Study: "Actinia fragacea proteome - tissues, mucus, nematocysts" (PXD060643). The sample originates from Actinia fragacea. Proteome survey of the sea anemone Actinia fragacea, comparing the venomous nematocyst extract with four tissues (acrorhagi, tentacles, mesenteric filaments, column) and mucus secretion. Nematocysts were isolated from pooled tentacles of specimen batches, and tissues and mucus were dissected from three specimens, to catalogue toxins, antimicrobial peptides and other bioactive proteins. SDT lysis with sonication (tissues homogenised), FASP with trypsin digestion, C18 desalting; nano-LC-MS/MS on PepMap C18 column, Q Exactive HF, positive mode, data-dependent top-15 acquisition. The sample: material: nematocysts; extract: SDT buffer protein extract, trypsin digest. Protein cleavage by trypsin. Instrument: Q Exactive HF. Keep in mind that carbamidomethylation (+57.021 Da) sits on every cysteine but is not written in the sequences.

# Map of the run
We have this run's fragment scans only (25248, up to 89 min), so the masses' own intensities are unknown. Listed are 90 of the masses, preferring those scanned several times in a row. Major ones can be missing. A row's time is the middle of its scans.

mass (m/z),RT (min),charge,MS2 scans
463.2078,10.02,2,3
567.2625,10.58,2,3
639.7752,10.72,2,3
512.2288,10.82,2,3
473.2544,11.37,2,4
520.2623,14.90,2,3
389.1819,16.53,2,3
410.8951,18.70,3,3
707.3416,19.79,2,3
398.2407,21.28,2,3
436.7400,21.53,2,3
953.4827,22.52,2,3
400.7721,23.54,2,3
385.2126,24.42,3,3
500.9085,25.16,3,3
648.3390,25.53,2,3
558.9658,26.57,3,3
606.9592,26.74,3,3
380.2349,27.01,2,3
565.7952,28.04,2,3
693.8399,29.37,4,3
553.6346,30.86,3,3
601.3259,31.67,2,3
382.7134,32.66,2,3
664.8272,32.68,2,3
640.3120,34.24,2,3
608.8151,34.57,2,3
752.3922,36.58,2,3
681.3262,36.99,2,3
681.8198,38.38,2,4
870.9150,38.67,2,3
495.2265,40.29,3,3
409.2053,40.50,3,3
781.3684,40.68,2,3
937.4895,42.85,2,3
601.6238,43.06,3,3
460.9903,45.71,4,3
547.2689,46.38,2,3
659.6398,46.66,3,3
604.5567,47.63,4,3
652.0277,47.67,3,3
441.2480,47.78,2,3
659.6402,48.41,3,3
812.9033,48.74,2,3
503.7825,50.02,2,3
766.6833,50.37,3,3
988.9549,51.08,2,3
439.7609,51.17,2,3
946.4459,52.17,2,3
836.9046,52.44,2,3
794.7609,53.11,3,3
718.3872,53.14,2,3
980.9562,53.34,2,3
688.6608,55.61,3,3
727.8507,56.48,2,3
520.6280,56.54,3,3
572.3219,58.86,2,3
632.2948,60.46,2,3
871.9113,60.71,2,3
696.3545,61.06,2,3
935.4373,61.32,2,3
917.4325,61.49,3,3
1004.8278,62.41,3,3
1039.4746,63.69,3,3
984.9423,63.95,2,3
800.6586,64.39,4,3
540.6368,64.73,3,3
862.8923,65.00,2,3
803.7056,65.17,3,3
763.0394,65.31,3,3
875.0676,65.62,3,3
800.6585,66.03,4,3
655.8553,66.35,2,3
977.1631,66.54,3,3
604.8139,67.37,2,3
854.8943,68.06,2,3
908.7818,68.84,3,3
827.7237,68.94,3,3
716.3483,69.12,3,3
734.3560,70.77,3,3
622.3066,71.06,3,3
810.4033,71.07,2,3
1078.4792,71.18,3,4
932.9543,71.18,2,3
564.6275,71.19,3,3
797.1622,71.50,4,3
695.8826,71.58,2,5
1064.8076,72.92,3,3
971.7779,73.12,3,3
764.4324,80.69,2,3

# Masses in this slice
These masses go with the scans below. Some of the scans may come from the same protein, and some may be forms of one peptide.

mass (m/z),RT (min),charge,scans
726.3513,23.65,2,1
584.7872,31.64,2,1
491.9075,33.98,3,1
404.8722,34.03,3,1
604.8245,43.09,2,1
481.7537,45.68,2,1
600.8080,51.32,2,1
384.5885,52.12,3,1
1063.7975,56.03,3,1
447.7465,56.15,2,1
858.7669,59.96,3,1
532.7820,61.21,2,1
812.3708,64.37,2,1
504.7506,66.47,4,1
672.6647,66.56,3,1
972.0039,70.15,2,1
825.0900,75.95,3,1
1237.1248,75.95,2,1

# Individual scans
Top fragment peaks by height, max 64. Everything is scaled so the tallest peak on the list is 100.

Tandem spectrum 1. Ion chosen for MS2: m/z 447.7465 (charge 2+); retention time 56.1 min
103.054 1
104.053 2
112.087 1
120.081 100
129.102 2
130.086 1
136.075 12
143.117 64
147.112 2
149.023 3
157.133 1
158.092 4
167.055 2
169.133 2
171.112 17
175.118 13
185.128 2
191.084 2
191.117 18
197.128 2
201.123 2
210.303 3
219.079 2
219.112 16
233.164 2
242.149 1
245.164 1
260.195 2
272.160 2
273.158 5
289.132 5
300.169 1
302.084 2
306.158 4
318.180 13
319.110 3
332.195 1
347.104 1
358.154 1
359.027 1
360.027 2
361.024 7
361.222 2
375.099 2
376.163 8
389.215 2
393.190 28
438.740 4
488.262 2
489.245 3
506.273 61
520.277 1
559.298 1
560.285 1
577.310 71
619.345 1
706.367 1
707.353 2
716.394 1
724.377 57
Fragment annotation:
104.05,Imm-M
112.09,Imm-R-17
120.08,Imm-F
143.12,a2
157.13,int. AL-28
158.09,y1-17
171.11,b2
175.12,y1
185.13,int. AL
191.08,int. SM-28
191.12,int. FA-28
201.12,int. LS
219.08,int. SM
219.11,int. FA
272.16,int. ALS
289.13,y2-17
300.17,b3-18
306.16,y2
318.18,b3
332.20,int. LFA
361.22,a4
376.16,y3-17
389.22,b4
393.19,y3
438.74,p-18^2
488.26,y4-18
489.25,y4-17
506.27,y4
559.30,y5-18
560.29,y5-17
577.31,y5
706.37,y6-18
707.35,y6-17
724.38,y6
What it could be:
- GLFALSMR [99%]

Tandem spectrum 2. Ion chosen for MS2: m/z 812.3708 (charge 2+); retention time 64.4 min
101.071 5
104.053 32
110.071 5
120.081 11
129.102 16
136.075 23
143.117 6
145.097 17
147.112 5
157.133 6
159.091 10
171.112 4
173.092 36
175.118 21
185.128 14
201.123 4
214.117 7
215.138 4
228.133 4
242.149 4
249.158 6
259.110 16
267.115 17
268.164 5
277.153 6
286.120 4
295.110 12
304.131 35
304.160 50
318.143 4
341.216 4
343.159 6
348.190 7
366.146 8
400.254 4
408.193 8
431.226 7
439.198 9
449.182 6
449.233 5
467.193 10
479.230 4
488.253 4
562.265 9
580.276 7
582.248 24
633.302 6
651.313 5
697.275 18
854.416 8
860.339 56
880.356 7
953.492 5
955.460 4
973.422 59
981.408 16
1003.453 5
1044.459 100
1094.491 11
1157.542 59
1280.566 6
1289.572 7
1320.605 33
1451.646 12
Fragment annotation:
104.05,Imm-M
136.08,Imm-Y
145.10,a2
157.13,int. LA-28
173.09,b2
175.12,y1
185.13,int. LA
249.16,int. YL-28
267.12,int. MY-28
277.15,int. YL
286.12,b3-18
295.11,int. MY
304.13,b3
304.16,y2
348.19,int. YLA
366.15,int. AMY
408.19,int. MYL
439.20,a4
449.18,b4-18
467.19,b4
479.23,int. AMYL
562.27,b5-18
580.28,b5
582.25,y4
633.30,b6-18
651.31,b6
697.28,y5
860.34,y6
973.42,y7
1044.46,y8
1157.54,y9
1451.65,y11
What it could be:
- TAMYLALYDYDER [99%]

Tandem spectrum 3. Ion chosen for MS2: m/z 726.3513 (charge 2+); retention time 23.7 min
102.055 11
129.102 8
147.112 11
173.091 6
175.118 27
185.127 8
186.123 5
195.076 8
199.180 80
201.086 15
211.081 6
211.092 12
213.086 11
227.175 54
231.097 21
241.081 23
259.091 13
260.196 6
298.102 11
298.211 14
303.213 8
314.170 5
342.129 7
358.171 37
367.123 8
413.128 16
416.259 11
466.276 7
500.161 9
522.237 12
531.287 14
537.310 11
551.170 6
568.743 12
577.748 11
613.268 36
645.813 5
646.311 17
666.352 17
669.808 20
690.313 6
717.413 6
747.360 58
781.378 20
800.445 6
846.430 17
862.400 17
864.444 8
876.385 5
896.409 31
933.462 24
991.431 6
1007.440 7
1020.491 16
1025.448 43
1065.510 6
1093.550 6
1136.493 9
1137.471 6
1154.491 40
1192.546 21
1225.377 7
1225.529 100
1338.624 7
Fragment annotation:
102.06,Imm-E
173.09,int. AE-28
175.12,y1
185.13,int. LA
199.18,a2
201.09,int. AE
227.18,b2
231.10,int. EE-28
241.08,int. EE-18
259.09,int. EE
298.21,b3
303.21,y2
314.17,int. LAE
466.28,y3
568.74,y9-18^2
577.75,y9^2
613.27,y10^2
666.35,y5
669.81,y11^2
781.38,y6
896.41,y7
1007.44,y8-18
1025.45,y8
1137.47,y9-17
1154.49,y9
1225.53,y10
What it could be:
- LLAEEDDE(me)GYKR [60%]

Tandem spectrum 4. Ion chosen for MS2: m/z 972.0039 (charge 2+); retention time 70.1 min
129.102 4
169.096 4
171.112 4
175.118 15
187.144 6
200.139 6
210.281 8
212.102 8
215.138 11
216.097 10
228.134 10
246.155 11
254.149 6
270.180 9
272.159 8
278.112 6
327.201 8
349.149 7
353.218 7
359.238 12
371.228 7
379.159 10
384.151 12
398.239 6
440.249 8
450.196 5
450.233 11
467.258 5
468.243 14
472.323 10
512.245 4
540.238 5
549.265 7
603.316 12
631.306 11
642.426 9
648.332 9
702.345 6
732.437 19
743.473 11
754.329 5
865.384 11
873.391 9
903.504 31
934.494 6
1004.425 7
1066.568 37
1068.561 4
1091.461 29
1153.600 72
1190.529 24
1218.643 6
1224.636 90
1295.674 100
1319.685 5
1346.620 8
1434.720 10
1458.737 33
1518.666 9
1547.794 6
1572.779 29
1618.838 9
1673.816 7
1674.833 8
Fragment annotation:
129.10,a2
171.11,int. GL
175.12,y1
187.14,int. LT-28
215.14,int. LT
216.10,int. TN
246.16,y2
254.15,int. GLT-18
270.18,b3
272.16,int. GLT
278.11,int. NY
349.15,int. NYA
353.22,b4-18
359.24,y3
371.23,b4
379.16,int. TNY
450.20,int. TNYA
467.26,b5-18
468.24,b5-17
472.32,y4
631.31,b6-17
642.43,y6
648.33,b6
702.35,b7-17
743.47,y7
903.50,y8
1066.57,y9
1153.60,y10
1224.64,y11
1295.67,y12
1458.74,y13
1572.78,y14
1673.82,y15
1674.83,y15 M+1
What it could be:
- VGLTNYAASYCTGLLLAR [99%]

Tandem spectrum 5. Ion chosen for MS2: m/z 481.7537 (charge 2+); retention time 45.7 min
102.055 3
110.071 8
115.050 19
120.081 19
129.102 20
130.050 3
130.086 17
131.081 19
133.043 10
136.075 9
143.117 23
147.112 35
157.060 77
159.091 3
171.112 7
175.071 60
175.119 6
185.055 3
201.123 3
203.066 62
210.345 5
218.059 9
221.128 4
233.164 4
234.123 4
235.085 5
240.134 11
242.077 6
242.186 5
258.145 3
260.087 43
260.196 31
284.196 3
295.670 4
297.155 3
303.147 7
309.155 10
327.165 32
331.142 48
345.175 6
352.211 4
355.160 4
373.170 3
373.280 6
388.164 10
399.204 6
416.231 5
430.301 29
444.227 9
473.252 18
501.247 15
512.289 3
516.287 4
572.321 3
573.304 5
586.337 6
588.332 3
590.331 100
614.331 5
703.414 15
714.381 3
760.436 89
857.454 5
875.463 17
Fragment annotation:
129.10,y1-18
130.09,y1-17
133.04,Imm-C(cam)
143.12,int. GL-28
147.11,y1
171.11,int. GL
175.07,a2
185.06,b2-18
203.07,b2
218.06,int. CG
242.08,b3-18
242.19,y2-18
260.09,b3
260.20,y2
284.20,int. GLL
295.67,y5^2
331.14,int. GLC
345.18,a4
352.21,y6^2
355.16,b4-18
373.17,b4
373.28,y3
388.16,int. GLCG
430.30,y4
444.23,int. LCGL
573.30,y5-17
590.33,y5
703.41,y6
760.44,y7
857.45,y8-18
875.46,y8
What it could be:
- SDGLCGLLK [99%]

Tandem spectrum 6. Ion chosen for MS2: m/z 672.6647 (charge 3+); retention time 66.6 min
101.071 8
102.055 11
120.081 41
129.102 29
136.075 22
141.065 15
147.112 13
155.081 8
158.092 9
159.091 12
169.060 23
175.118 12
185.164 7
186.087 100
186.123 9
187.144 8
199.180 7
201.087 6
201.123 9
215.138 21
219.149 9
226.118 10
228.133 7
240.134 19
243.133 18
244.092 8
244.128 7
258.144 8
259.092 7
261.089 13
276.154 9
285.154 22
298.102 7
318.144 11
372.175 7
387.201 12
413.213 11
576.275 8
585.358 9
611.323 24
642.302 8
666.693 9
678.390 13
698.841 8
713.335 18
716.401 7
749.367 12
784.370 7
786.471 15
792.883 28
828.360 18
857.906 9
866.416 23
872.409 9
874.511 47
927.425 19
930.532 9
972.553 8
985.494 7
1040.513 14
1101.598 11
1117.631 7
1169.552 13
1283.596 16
Fragment annotation:
102.06,Imm-E
120.08,Imm-F
129.10,y1-18
136.08,Imm-Y
147.11,y1
158.09,a2
169.06,b2-17
186.09,b2
187.14,int. TL-28
215.14,int. TL
228.13,int. LN
243.13,int. EL
244.09,int. NE
258.14,y2-18
276.15,y2
285.15,b3
413.21,y3
576.28,y4
642.30,y10^2
698.84,y11^2
713.34,y5
749.37,y12^2
784.37,y13-17^2
792.88,y13^2
828.36,y6
857.91,y14-17^2
866.42,y14^2
927.43,y7
1040.51,y8
1169.55,y9
1283.60,y10
What it could be:
- ANVFSTLNELVDHYHEK [99%]

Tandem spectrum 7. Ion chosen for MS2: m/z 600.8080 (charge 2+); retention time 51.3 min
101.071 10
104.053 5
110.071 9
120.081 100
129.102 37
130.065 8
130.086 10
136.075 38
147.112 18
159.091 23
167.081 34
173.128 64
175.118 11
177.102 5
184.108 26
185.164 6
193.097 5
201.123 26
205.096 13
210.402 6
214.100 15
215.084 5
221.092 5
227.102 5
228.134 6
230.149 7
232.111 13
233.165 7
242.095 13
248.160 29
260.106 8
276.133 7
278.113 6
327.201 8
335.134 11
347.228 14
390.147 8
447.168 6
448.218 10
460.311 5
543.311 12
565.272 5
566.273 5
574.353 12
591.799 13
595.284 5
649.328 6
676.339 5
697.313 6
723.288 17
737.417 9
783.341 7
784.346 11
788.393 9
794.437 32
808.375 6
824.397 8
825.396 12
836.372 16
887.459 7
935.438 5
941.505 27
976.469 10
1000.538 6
Fragment annotation:
101.07,a1
104.05,Imm-M
120.08,Imm-F
129.10,y1-18
130.09,y1-17
136.08,Imm-Y
147.11,y1
173.13,int. VT-28
177.10,int. FG-28
193.10,int. GY-28
201.12,int. VT
205.10,int. FG
221.09,int. GY
228.13,int. NL
230.15,y2-18
232.11,a2
242.10,b2-18
248.16,y2
260.11,b2
278.11,int. YN
327.20,int. NLV
335.13,int. GYN
347.23,y3
390.15,b3-17
447.17,b4-17
448.22,int. GYNL
460.31,y4
574.35,y5
591.80,p-18^2
723.29,b6-18
737.42,y6
794.44,y7
836.37,b7-18
935.44,b8-18
941.51,y8
What it could be:
- QMFGYNLVTK [99%]

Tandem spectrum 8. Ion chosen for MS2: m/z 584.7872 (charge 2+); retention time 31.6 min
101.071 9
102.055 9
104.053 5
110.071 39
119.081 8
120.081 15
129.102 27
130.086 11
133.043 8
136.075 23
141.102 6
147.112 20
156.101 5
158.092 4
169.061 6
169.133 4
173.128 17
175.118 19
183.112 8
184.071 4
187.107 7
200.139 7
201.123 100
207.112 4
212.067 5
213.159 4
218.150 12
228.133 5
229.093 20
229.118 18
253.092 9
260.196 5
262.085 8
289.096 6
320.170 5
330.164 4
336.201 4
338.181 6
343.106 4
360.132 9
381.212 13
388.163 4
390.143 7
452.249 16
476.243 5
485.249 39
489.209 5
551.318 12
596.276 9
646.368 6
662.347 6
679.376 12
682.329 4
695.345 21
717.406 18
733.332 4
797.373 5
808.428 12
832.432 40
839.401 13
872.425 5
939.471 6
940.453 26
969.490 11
Fragment annotation:
101.07,Imm-Q
129.10,y1-18
130.09,y1-17
133.04,Imm-C(cam)
136.08,Imm-Y
147.11,y1
200.14,y2-18
201.12,a2
218.15,y2
229.12,b2
330.16,b3
381.21,y3
388.16,int. CQV
390.14,int. TCQ
452.25,y4
489.21,int. TCQV
551.32,y5
662.35,y6-17
679.38,y6
839.40,y7
940.45,y8
What it could be:
- DITCQVAYAK [99%]

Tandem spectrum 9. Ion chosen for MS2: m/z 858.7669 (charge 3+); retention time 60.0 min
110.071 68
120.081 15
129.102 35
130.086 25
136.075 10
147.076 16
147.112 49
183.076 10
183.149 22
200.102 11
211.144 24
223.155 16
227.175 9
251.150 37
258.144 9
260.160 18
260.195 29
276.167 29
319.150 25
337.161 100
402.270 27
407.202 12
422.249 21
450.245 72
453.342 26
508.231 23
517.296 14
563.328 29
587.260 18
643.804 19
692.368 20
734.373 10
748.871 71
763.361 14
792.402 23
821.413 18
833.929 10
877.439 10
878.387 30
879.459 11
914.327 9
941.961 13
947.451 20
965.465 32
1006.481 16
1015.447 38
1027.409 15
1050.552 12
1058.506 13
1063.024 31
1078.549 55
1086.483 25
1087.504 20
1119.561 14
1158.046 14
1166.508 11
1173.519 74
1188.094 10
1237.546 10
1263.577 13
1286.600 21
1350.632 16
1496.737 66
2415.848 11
Fragment annotation:
110.07,Imm-H
129.10,y1-18
130.09,y1-17
147.11,y1
183.08,b2-17
183.15,int. LP-28
200.10,b2
211.14,int. LP
223.16,int. HL-28
227.18,int. LL
251.15,int. HL
258.14,int. SGL
260.20,y2
319.15,b3-18
337.16,b3
402.27,y4
422.25,a4
450.25,b4
508.23,y9^2
517.30,y5
563.33,b5
587.26,y11^2
643.80,y12^2
692.37,b6
748.87,y14^2
763.36,y7
792.40,y22^3
821.41,b7
833.93,y16^2
877.44,y17^2
878.39,y8
941.96,y18^2
947.45,b9-18
965.47,b9
1006.48,y19^2
1015.45,y9
1050.55,a10
1063.02,y20^2
1078.55,b10
1086.48,y10
1119.56,y21^2
1158.05,b22^2
1173.52,y11
1188.09,y22^2
1286.60,y12
1496.74,y14
What it could be:
- AQHLLEESGLPLISAHDMDDAAIK [99%]

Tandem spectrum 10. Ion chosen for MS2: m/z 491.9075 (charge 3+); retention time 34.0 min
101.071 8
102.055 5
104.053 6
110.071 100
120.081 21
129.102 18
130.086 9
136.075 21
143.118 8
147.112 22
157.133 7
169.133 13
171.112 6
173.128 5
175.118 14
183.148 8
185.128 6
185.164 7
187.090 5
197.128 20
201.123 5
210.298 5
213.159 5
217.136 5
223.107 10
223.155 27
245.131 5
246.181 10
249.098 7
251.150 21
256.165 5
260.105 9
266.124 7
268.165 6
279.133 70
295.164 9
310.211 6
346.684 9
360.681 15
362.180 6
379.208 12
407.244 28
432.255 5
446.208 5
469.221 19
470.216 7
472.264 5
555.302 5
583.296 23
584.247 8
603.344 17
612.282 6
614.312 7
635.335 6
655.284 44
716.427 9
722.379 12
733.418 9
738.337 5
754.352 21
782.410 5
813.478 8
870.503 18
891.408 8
Fragment annotation:
101.07,Imm-Q
104.05,Imm-M
110.07,Imm-H
120.08,Imm-F
136.08,Imm-Y
143.12,int. VA-28
171.11,int. VA
175.12,y1
223.16,a2
251.15,b2
266.12,int. QH
360.68,b6^2
446.21,y7^2
469.22,y3
470.22,int. FGQH
555.30,a5
583.30,b5
584.25,y4
612.28,y10^2
655.28,y5
754.35,y6
891.41,y7
What it could be:
- HIFGQHVADYMR [99%]

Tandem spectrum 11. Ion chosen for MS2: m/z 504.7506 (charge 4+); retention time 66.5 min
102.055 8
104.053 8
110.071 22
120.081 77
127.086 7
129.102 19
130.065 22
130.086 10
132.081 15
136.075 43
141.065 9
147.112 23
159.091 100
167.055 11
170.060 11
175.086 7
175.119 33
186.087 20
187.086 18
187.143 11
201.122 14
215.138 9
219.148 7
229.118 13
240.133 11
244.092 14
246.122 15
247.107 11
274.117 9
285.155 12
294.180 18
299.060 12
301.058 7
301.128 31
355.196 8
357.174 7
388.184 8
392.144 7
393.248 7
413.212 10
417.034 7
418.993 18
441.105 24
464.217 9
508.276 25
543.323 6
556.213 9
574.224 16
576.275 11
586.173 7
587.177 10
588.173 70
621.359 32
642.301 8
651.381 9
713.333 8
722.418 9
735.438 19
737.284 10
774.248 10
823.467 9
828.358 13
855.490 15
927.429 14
Same neutral mass as scan 6, in a different charge state and at about the same time. The peaks in common include that scan's b3, y1, y3, y4, y5, y6, y7 and y10^2.
Fragment annotation:
102.06,Imm-E
110.07,Imm-H
120.08,Imm-F
129.10,y1-18
130.09,y1-17
136.08,Imm-Y
147.11,y1
186.09,b2
285.16,b3
357.17,y5^2
413.21,y3
464.22,y7^2
576.28,y4
642.30,y10^2
713.33,y5
828.36,y6
927.43,y7
What it could be:
- ANVFSTLNELVDHYHEK [99%]

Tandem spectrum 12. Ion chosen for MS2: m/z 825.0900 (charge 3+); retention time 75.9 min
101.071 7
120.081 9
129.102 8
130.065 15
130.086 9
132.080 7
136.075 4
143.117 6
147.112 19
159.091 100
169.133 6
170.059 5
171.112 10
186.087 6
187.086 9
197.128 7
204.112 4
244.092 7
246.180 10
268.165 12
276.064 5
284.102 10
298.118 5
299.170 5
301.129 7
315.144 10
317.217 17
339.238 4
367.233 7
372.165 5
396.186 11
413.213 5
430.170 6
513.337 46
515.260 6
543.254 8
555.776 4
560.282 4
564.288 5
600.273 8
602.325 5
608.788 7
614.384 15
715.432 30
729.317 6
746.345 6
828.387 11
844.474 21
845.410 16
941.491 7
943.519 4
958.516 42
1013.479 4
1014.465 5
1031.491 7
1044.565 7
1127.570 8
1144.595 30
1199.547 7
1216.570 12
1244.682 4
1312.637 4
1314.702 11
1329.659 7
Fragment annotation:
101.07,Imm-Q
120.08,Imm-F
129.10,y1-18
130.09,y1-17
143.12,a2
147.11,y1
159.09,Imm-W
169.13,int. PV-28
171.11,b2
186.09,int. QG
197.13,int. PV
244.09,int. NE
246.18,y2
268.17,int. PVA
299.17,b4
301.13,int. WN
315.14,int. WQ
317.22,y3
367.23,int. PVAV
372.17,int. WQG
396.19,b5-17
413.21,b5
430.17,int. WNE
513.34,y5
543.25,b6-17
560.28,b6
564.29,y10-17^2
600.27,b7-17
614.38,y6
715.43,y7
729.32,b8-17
746.35,b8
828.39,b9-17
844.47,y8
845.41,b9
941.49,y9-17
958.52,y9
1013.48,b10-18
1014.47,b10-17
1031.49,b10
1127.57,y10-17
1144.60,y10
1199.55,b12-17
1216.57,b12
1312.64,b13-17
1314.70,y12
1329.66,b13
What it could be:
- LGAGNFGEVWQGIWNETTPVAVK [99%]

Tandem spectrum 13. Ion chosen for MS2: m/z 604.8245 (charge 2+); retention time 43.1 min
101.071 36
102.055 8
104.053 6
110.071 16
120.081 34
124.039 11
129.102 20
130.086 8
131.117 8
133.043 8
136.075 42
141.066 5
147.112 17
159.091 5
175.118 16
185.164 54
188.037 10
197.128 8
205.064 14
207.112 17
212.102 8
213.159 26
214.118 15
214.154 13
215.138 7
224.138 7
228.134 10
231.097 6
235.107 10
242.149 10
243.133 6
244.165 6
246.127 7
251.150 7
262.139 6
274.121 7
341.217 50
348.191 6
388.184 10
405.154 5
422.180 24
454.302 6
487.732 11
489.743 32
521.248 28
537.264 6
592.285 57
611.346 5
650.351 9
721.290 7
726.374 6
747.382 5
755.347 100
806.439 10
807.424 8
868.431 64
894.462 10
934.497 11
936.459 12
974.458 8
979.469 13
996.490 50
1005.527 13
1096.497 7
Fragment annotation:
101.07,Imm-Q
133.04,Imm-C(cam)
136.08,Imm-Y
175.12,y1
185.16,a2
207.11,int. YA-28
213.16,b2
214.15,int. QL-28
228.13,int. VQ
235.11,int. YA
242.15,int. QL
341.22,b3
348.19,int. LYA
405.15,y3-17
422.18,y3
454.30,b4
489.74,y8-18^2
521.25,y4
592.29,y5
755.35,y6
868.43,y7
979.47,y8-17
996.49,y8
What it could be:
- LVQLYAVCSR [99%]
Further peaks fit a co-eluting peptide: GM(ox)AGAGVLAGFDK (2+, m/z 605.30): y1 147.11, b2 205.06, y2 262.14, y5 537.26, y6 650.35, y8 806.44, y10 934.50, y11 1005.53

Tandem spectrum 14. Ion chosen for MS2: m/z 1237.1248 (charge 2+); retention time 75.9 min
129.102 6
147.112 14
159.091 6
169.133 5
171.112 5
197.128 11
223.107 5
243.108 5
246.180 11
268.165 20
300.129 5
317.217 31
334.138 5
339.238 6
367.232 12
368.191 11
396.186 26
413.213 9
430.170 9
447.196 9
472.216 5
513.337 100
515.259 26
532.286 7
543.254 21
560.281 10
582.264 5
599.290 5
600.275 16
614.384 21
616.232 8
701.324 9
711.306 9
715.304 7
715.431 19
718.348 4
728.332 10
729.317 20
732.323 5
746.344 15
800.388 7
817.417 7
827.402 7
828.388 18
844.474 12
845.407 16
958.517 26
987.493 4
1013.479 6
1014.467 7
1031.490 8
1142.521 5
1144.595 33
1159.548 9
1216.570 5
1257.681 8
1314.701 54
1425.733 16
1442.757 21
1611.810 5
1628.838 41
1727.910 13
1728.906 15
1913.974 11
The same neutral mass as scan 12, in a different charge state and at about the same time. The peaks in common include scan 12's y3, y5, y6, y7, y8, y9, y10 and y12.
Fragment annotation:
129.10,y1-18
147.11,y1
159.09,Imm-W
169.13,int. PV-28
171.11,b2
197.13,int. PV
243.11,int. AGN
246.18,y2
268.17,int. PVA
300.13,int. GAGN
317.22,y3
334.14,int. FGE
367.23,int. PVAV
396.19,b5-17
413.21,b5
430.17,int. WNE
472.22,int. GEVW
513.34,y5
532.29,a6
543.25,b6-17
560.28,b6
599.29,b7-18
600.28,b7-17
614.38,y6
715.43,y7
718.35,a8
728.33,b8-18
729.32,b8-17
746.34,b8
817.42,a9
827.40,b9-18
828.39,b9-17
844.47,y8
845.41,b9
958.52,y9
1013.48,b10-18
1014.47,b10-17
1031.49,b10
1142.52,b11-17
1144.60,y10
1159.55,b11
1216.57,b12
1257.68,y11
1314.70,y12
1425.73,y13-17
1442.76,y13
1611.81,y14-17
1628.84,y14
1727.91,y15
1728.91,y15 M+1
1913.97,y17
What it could be:
- LGAGNFGEVWQGIWNETTPVAVK [99%]

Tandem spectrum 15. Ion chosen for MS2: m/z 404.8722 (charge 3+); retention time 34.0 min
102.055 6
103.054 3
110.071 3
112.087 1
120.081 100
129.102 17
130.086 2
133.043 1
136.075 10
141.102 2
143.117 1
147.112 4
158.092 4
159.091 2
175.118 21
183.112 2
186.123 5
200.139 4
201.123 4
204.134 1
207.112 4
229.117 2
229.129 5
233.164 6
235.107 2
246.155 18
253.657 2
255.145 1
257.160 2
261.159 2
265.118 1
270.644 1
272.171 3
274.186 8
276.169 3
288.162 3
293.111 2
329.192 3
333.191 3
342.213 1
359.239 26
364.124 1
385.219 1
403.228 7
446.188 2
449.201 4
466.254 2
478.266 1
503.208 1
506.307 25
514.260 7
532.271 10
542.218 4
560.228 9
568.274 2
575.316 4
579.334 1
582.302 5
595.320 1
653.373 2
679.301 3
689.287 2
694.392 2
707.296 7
Fragment annotation:
112.09,Imm-R-17
120.08,Imm-F
158.09,y1-17
175.12,y1
229.13,y2-17
233.16,int. FI-28
246.16,y2
253.66,y4^2
261.16,int. FI
342.21,y3-17
359.24,y3
446.19,b4
503.21,b5
506.31,y4
542.22,b6-18
560.23,b6
653.37,y5
679.30,a7
689.29,b7-18
707.30,b7
What it could be:
- KSDDGGFFIAR [99%]

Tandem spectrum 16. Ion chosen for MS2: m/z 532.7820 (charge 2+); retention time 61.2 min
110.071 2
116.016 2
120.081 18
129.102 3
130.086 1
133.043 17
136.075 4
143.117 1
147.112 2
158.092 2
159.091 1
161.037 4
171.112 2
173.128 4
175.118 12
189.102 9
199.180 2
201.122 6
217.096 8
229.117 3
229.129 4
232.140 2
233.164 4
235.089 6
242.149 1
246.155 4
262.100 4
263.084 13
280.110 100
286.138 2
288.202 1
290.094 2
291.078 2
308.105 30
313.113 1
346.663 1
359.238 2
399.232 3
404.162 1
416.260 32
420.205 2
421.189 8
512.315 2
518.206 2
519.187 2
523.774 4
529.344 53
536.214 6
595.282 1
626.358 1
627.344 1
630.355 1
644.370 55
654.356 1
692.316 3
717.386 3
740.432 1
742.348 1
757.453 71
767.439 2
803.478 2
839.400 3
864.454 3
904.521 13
Fragment annotation:
120.08,Imm-F
133.04,a1
143.12,int. IG-28
158.09,y1-17
171.11,int. IG
175.12,y1
201.12,int. LD-28
229.12,int. LD
229.13,y2-17
242.15,int. GLA
246.16,y2
280.11,a2
286.14,int. DIG
290.09,b2-18
308.11,b2
359.24,y3
399.23,y4-17
416.26,y4
421.19,b3
512.32,y5-17
518.21,b4-18
523.77,p-18^2
529.34,y5
536.21,b4
626.36,y6-18
627.34,y6-17
644.37,y6
740.43,y7-17
757.45,y7
904.52,y8
What it could be:
- CFLDIGLAR [99%]

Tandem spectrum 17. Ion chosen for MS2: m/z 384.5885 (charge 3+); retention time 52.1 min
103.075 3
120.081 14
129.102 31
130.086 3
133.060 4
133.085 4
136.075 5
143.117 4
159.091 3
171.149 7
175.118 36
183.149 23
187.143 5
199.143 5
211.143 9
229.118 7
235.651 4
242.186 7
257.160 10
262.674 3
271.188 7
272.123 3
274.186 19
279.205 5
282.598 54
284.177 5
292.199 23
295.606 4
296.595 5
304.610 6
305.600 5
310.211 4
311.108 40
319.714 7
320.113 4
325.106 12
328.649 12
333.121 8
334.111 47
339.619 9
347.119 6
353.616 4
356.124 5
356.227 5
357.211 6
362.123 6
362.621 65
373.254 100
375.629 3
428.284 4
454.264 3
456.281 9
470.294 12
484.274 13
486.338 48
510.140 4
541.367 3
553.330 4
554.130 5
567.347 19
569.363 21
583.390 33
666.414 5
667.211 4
Fragment annotation:
175.12,y1
235.65,b4^2
242.19,b2
257.16,y2-17
274.19,y2
292.20,y5^2
310.21,int. VPI
356.23,y3-17
357.21,int. KLD
373.25,y3
456.28,int. KLDV
470.29,b4
486.34,y4
541.37,a5
569.36,b5
583.39,y5
666.41,b6
What it could be:
- LKLDVPIVVR [99%]

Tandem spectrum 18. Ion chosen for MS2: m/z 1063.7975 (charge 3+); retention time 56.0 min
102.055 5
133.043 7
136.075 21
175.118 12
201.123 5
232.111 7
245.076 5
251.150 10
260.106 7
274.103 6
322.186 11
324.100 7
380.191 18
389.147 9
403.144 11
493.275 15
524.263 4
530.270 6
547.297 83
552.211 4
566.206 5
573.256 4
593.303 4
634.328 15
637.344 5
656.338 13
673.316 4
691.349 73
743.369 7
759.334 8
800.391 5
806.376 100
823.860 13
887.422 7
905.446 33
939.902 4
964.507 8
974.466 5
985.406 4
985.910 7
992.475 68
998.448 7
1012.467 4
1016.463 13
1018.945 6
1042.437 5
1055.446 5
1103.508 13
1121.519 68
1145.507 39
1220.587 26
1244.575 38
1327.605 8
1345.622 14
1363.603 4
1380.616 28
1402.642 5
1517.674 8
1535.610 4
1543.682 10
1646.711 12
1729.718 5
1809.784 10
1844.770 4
Fragment annotation:
102.06,Imm-E
133.04,Imm-C(cam)
136.08,Imm-Y
175.12,y1
201.12,int. VT
232.11,int. CV-28
245.08,int. DE
251.15,b2
260.11,int. CV
274.10,int. GSE
322.19,y2
324.10,int. YC
380.19,b3
389.15,int. CVE
403.14,int. GSEE
493.28,b4
530.27,y5-17
547.30,y5
552.21,int. EYCV
573.26,b10^2
634.33,y6
656.34,b5
673.32,b12^2
691.35,y7
743.37,b6
759.33,b14^2
800.39,b7
806.38,y8
823.86,b15^2
887.42,b8
905.45,y9
974.47,y10-18
985.41,b17^2
985.91,b17^2 M+1
992.48,y10
998.45,b9-18
1016.46,b9
1103.51,y11-18
1121.52,y11
1145.51,b10
1220.59,y12
1244.58,b11
1327.61,b12-18
1345.62,b12
1380.62,y13
1402.64,b13
1517.67,b14
1543.68,y14
1646.71,b15
1809.78,b16
1844.77,y17
What it could be:
- LHEIYSGSEEVTGDEYCVESVDGSPGAFR [90%]

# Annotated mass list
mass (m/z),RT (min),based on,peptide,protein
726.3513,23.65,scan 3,LLAEEDDE(me)GYKR (uncertain),"Large ribosomal subunit protein uL18 (A0A6P8IBE7), if the peptide is right"
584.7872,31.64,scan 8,DITCQVAYAK,a variant or close relative of Large ribosomal subunit protein uL18 (A0A6P8IBE7)
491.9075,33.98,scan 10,HIFGQHVADYMR,Large ribosomal subunit protein uL18 (A0A6P8IBE7)
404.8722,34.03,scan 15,KSDDGGFFIAR,Tyrosine-protein kinase (A0A6P8HKI4)
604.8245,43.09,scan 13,LVQLYAVCSR,Tyrosine-protein kinase (A0A6P8HKI4)
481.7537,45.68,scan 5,SDGLCGLLK,Tyrosine-protein kinase (A0A6P8HKI4)
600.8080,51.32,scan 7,QMFGYNLVTK,"Succinate--CoA ligase [GDP-forming] subunit beta, mitochondrial (A0A6P8IUW5)"
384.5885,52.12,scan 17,LKLDVPIVVR,"Succinate--CoA ligase [GDP-forming] subunit beta, mitochondrial (A0A6P8IUW5)"
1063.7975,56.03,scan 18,LHEIYSGSEEVTGDEYCVESVDGSPGAFR,Large ribosomal subunit protein uL18 (A0A6P8IBE7)
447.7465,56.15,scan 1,GLFALSMR,Tyrosine-protein kinase (A0A6P8HKI4)
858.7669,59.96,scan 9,AQHLLEESGLPLISAHDMDDAAIK,"Succinate--CoA ligase [GDP-forming] subunit beta, mitochondrial (A0A6P8IUW5)"
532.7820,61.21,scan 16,CFLDIGLAR,Large ribosomal subunit protein uL18 (A0A6P8IBE7)
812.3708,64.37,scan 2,TAMYLALYDYDER,Tyrosine-protein kinase (A0A6P8HKI4)
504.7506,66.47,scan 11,ANVFSTLNELVDHYHEK,Tyrosine-protein kinase (A0A6P8HKI4)
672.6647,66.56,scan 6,ANVFSTLNELVDHYHEK,Tyrosine-protein kinase (A0A6P8HKI4)
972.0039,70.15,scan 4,VGLTNYAASYCTGLLLAR,Large ribosomal subunit protein uL18 (A0A6P8IBE7)
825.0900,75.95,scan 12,LGAGNFGEVWQGIWNETTPVAVK,Tyrosine-protein kinase (A0A6P8HKI4)
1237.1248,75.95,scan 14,LGAGNFGEVWQGIWNETTPVAVK,Tyrosine-protein kinase (A0A6P8HKI4)

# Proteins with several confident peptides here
- Scans 1, 2, 5, 6, 11, 12, 13, 14 and 15: 7 peptides of Tyrosine-protein kinase (LOC116293580, A0A6P8HKI4, Actinia tenebrosa). These scans cover residues 58-70, 156-163, 175-211, 246-268 and 295-304 of its 507 residues.
- Scans 4, 8, 10, 16 and 18: 5 peptides of Large ribosomal subunit protein uL18 (LOC116297925, A0A6P8IBE7, Actinia tenebrosa) or of its close relatives. Scan 3 may belong here too.
- Scans 7, 9 and 17: 3 peptides of Succinate--CoA ligase [GDP-forming] subunit beta, mitochondrial (LOC116305138, A0A6P8IUW5, Actinia tenebrosa). These scans cover residues 123-132, 387-396 and 405-428 of its 435 residues.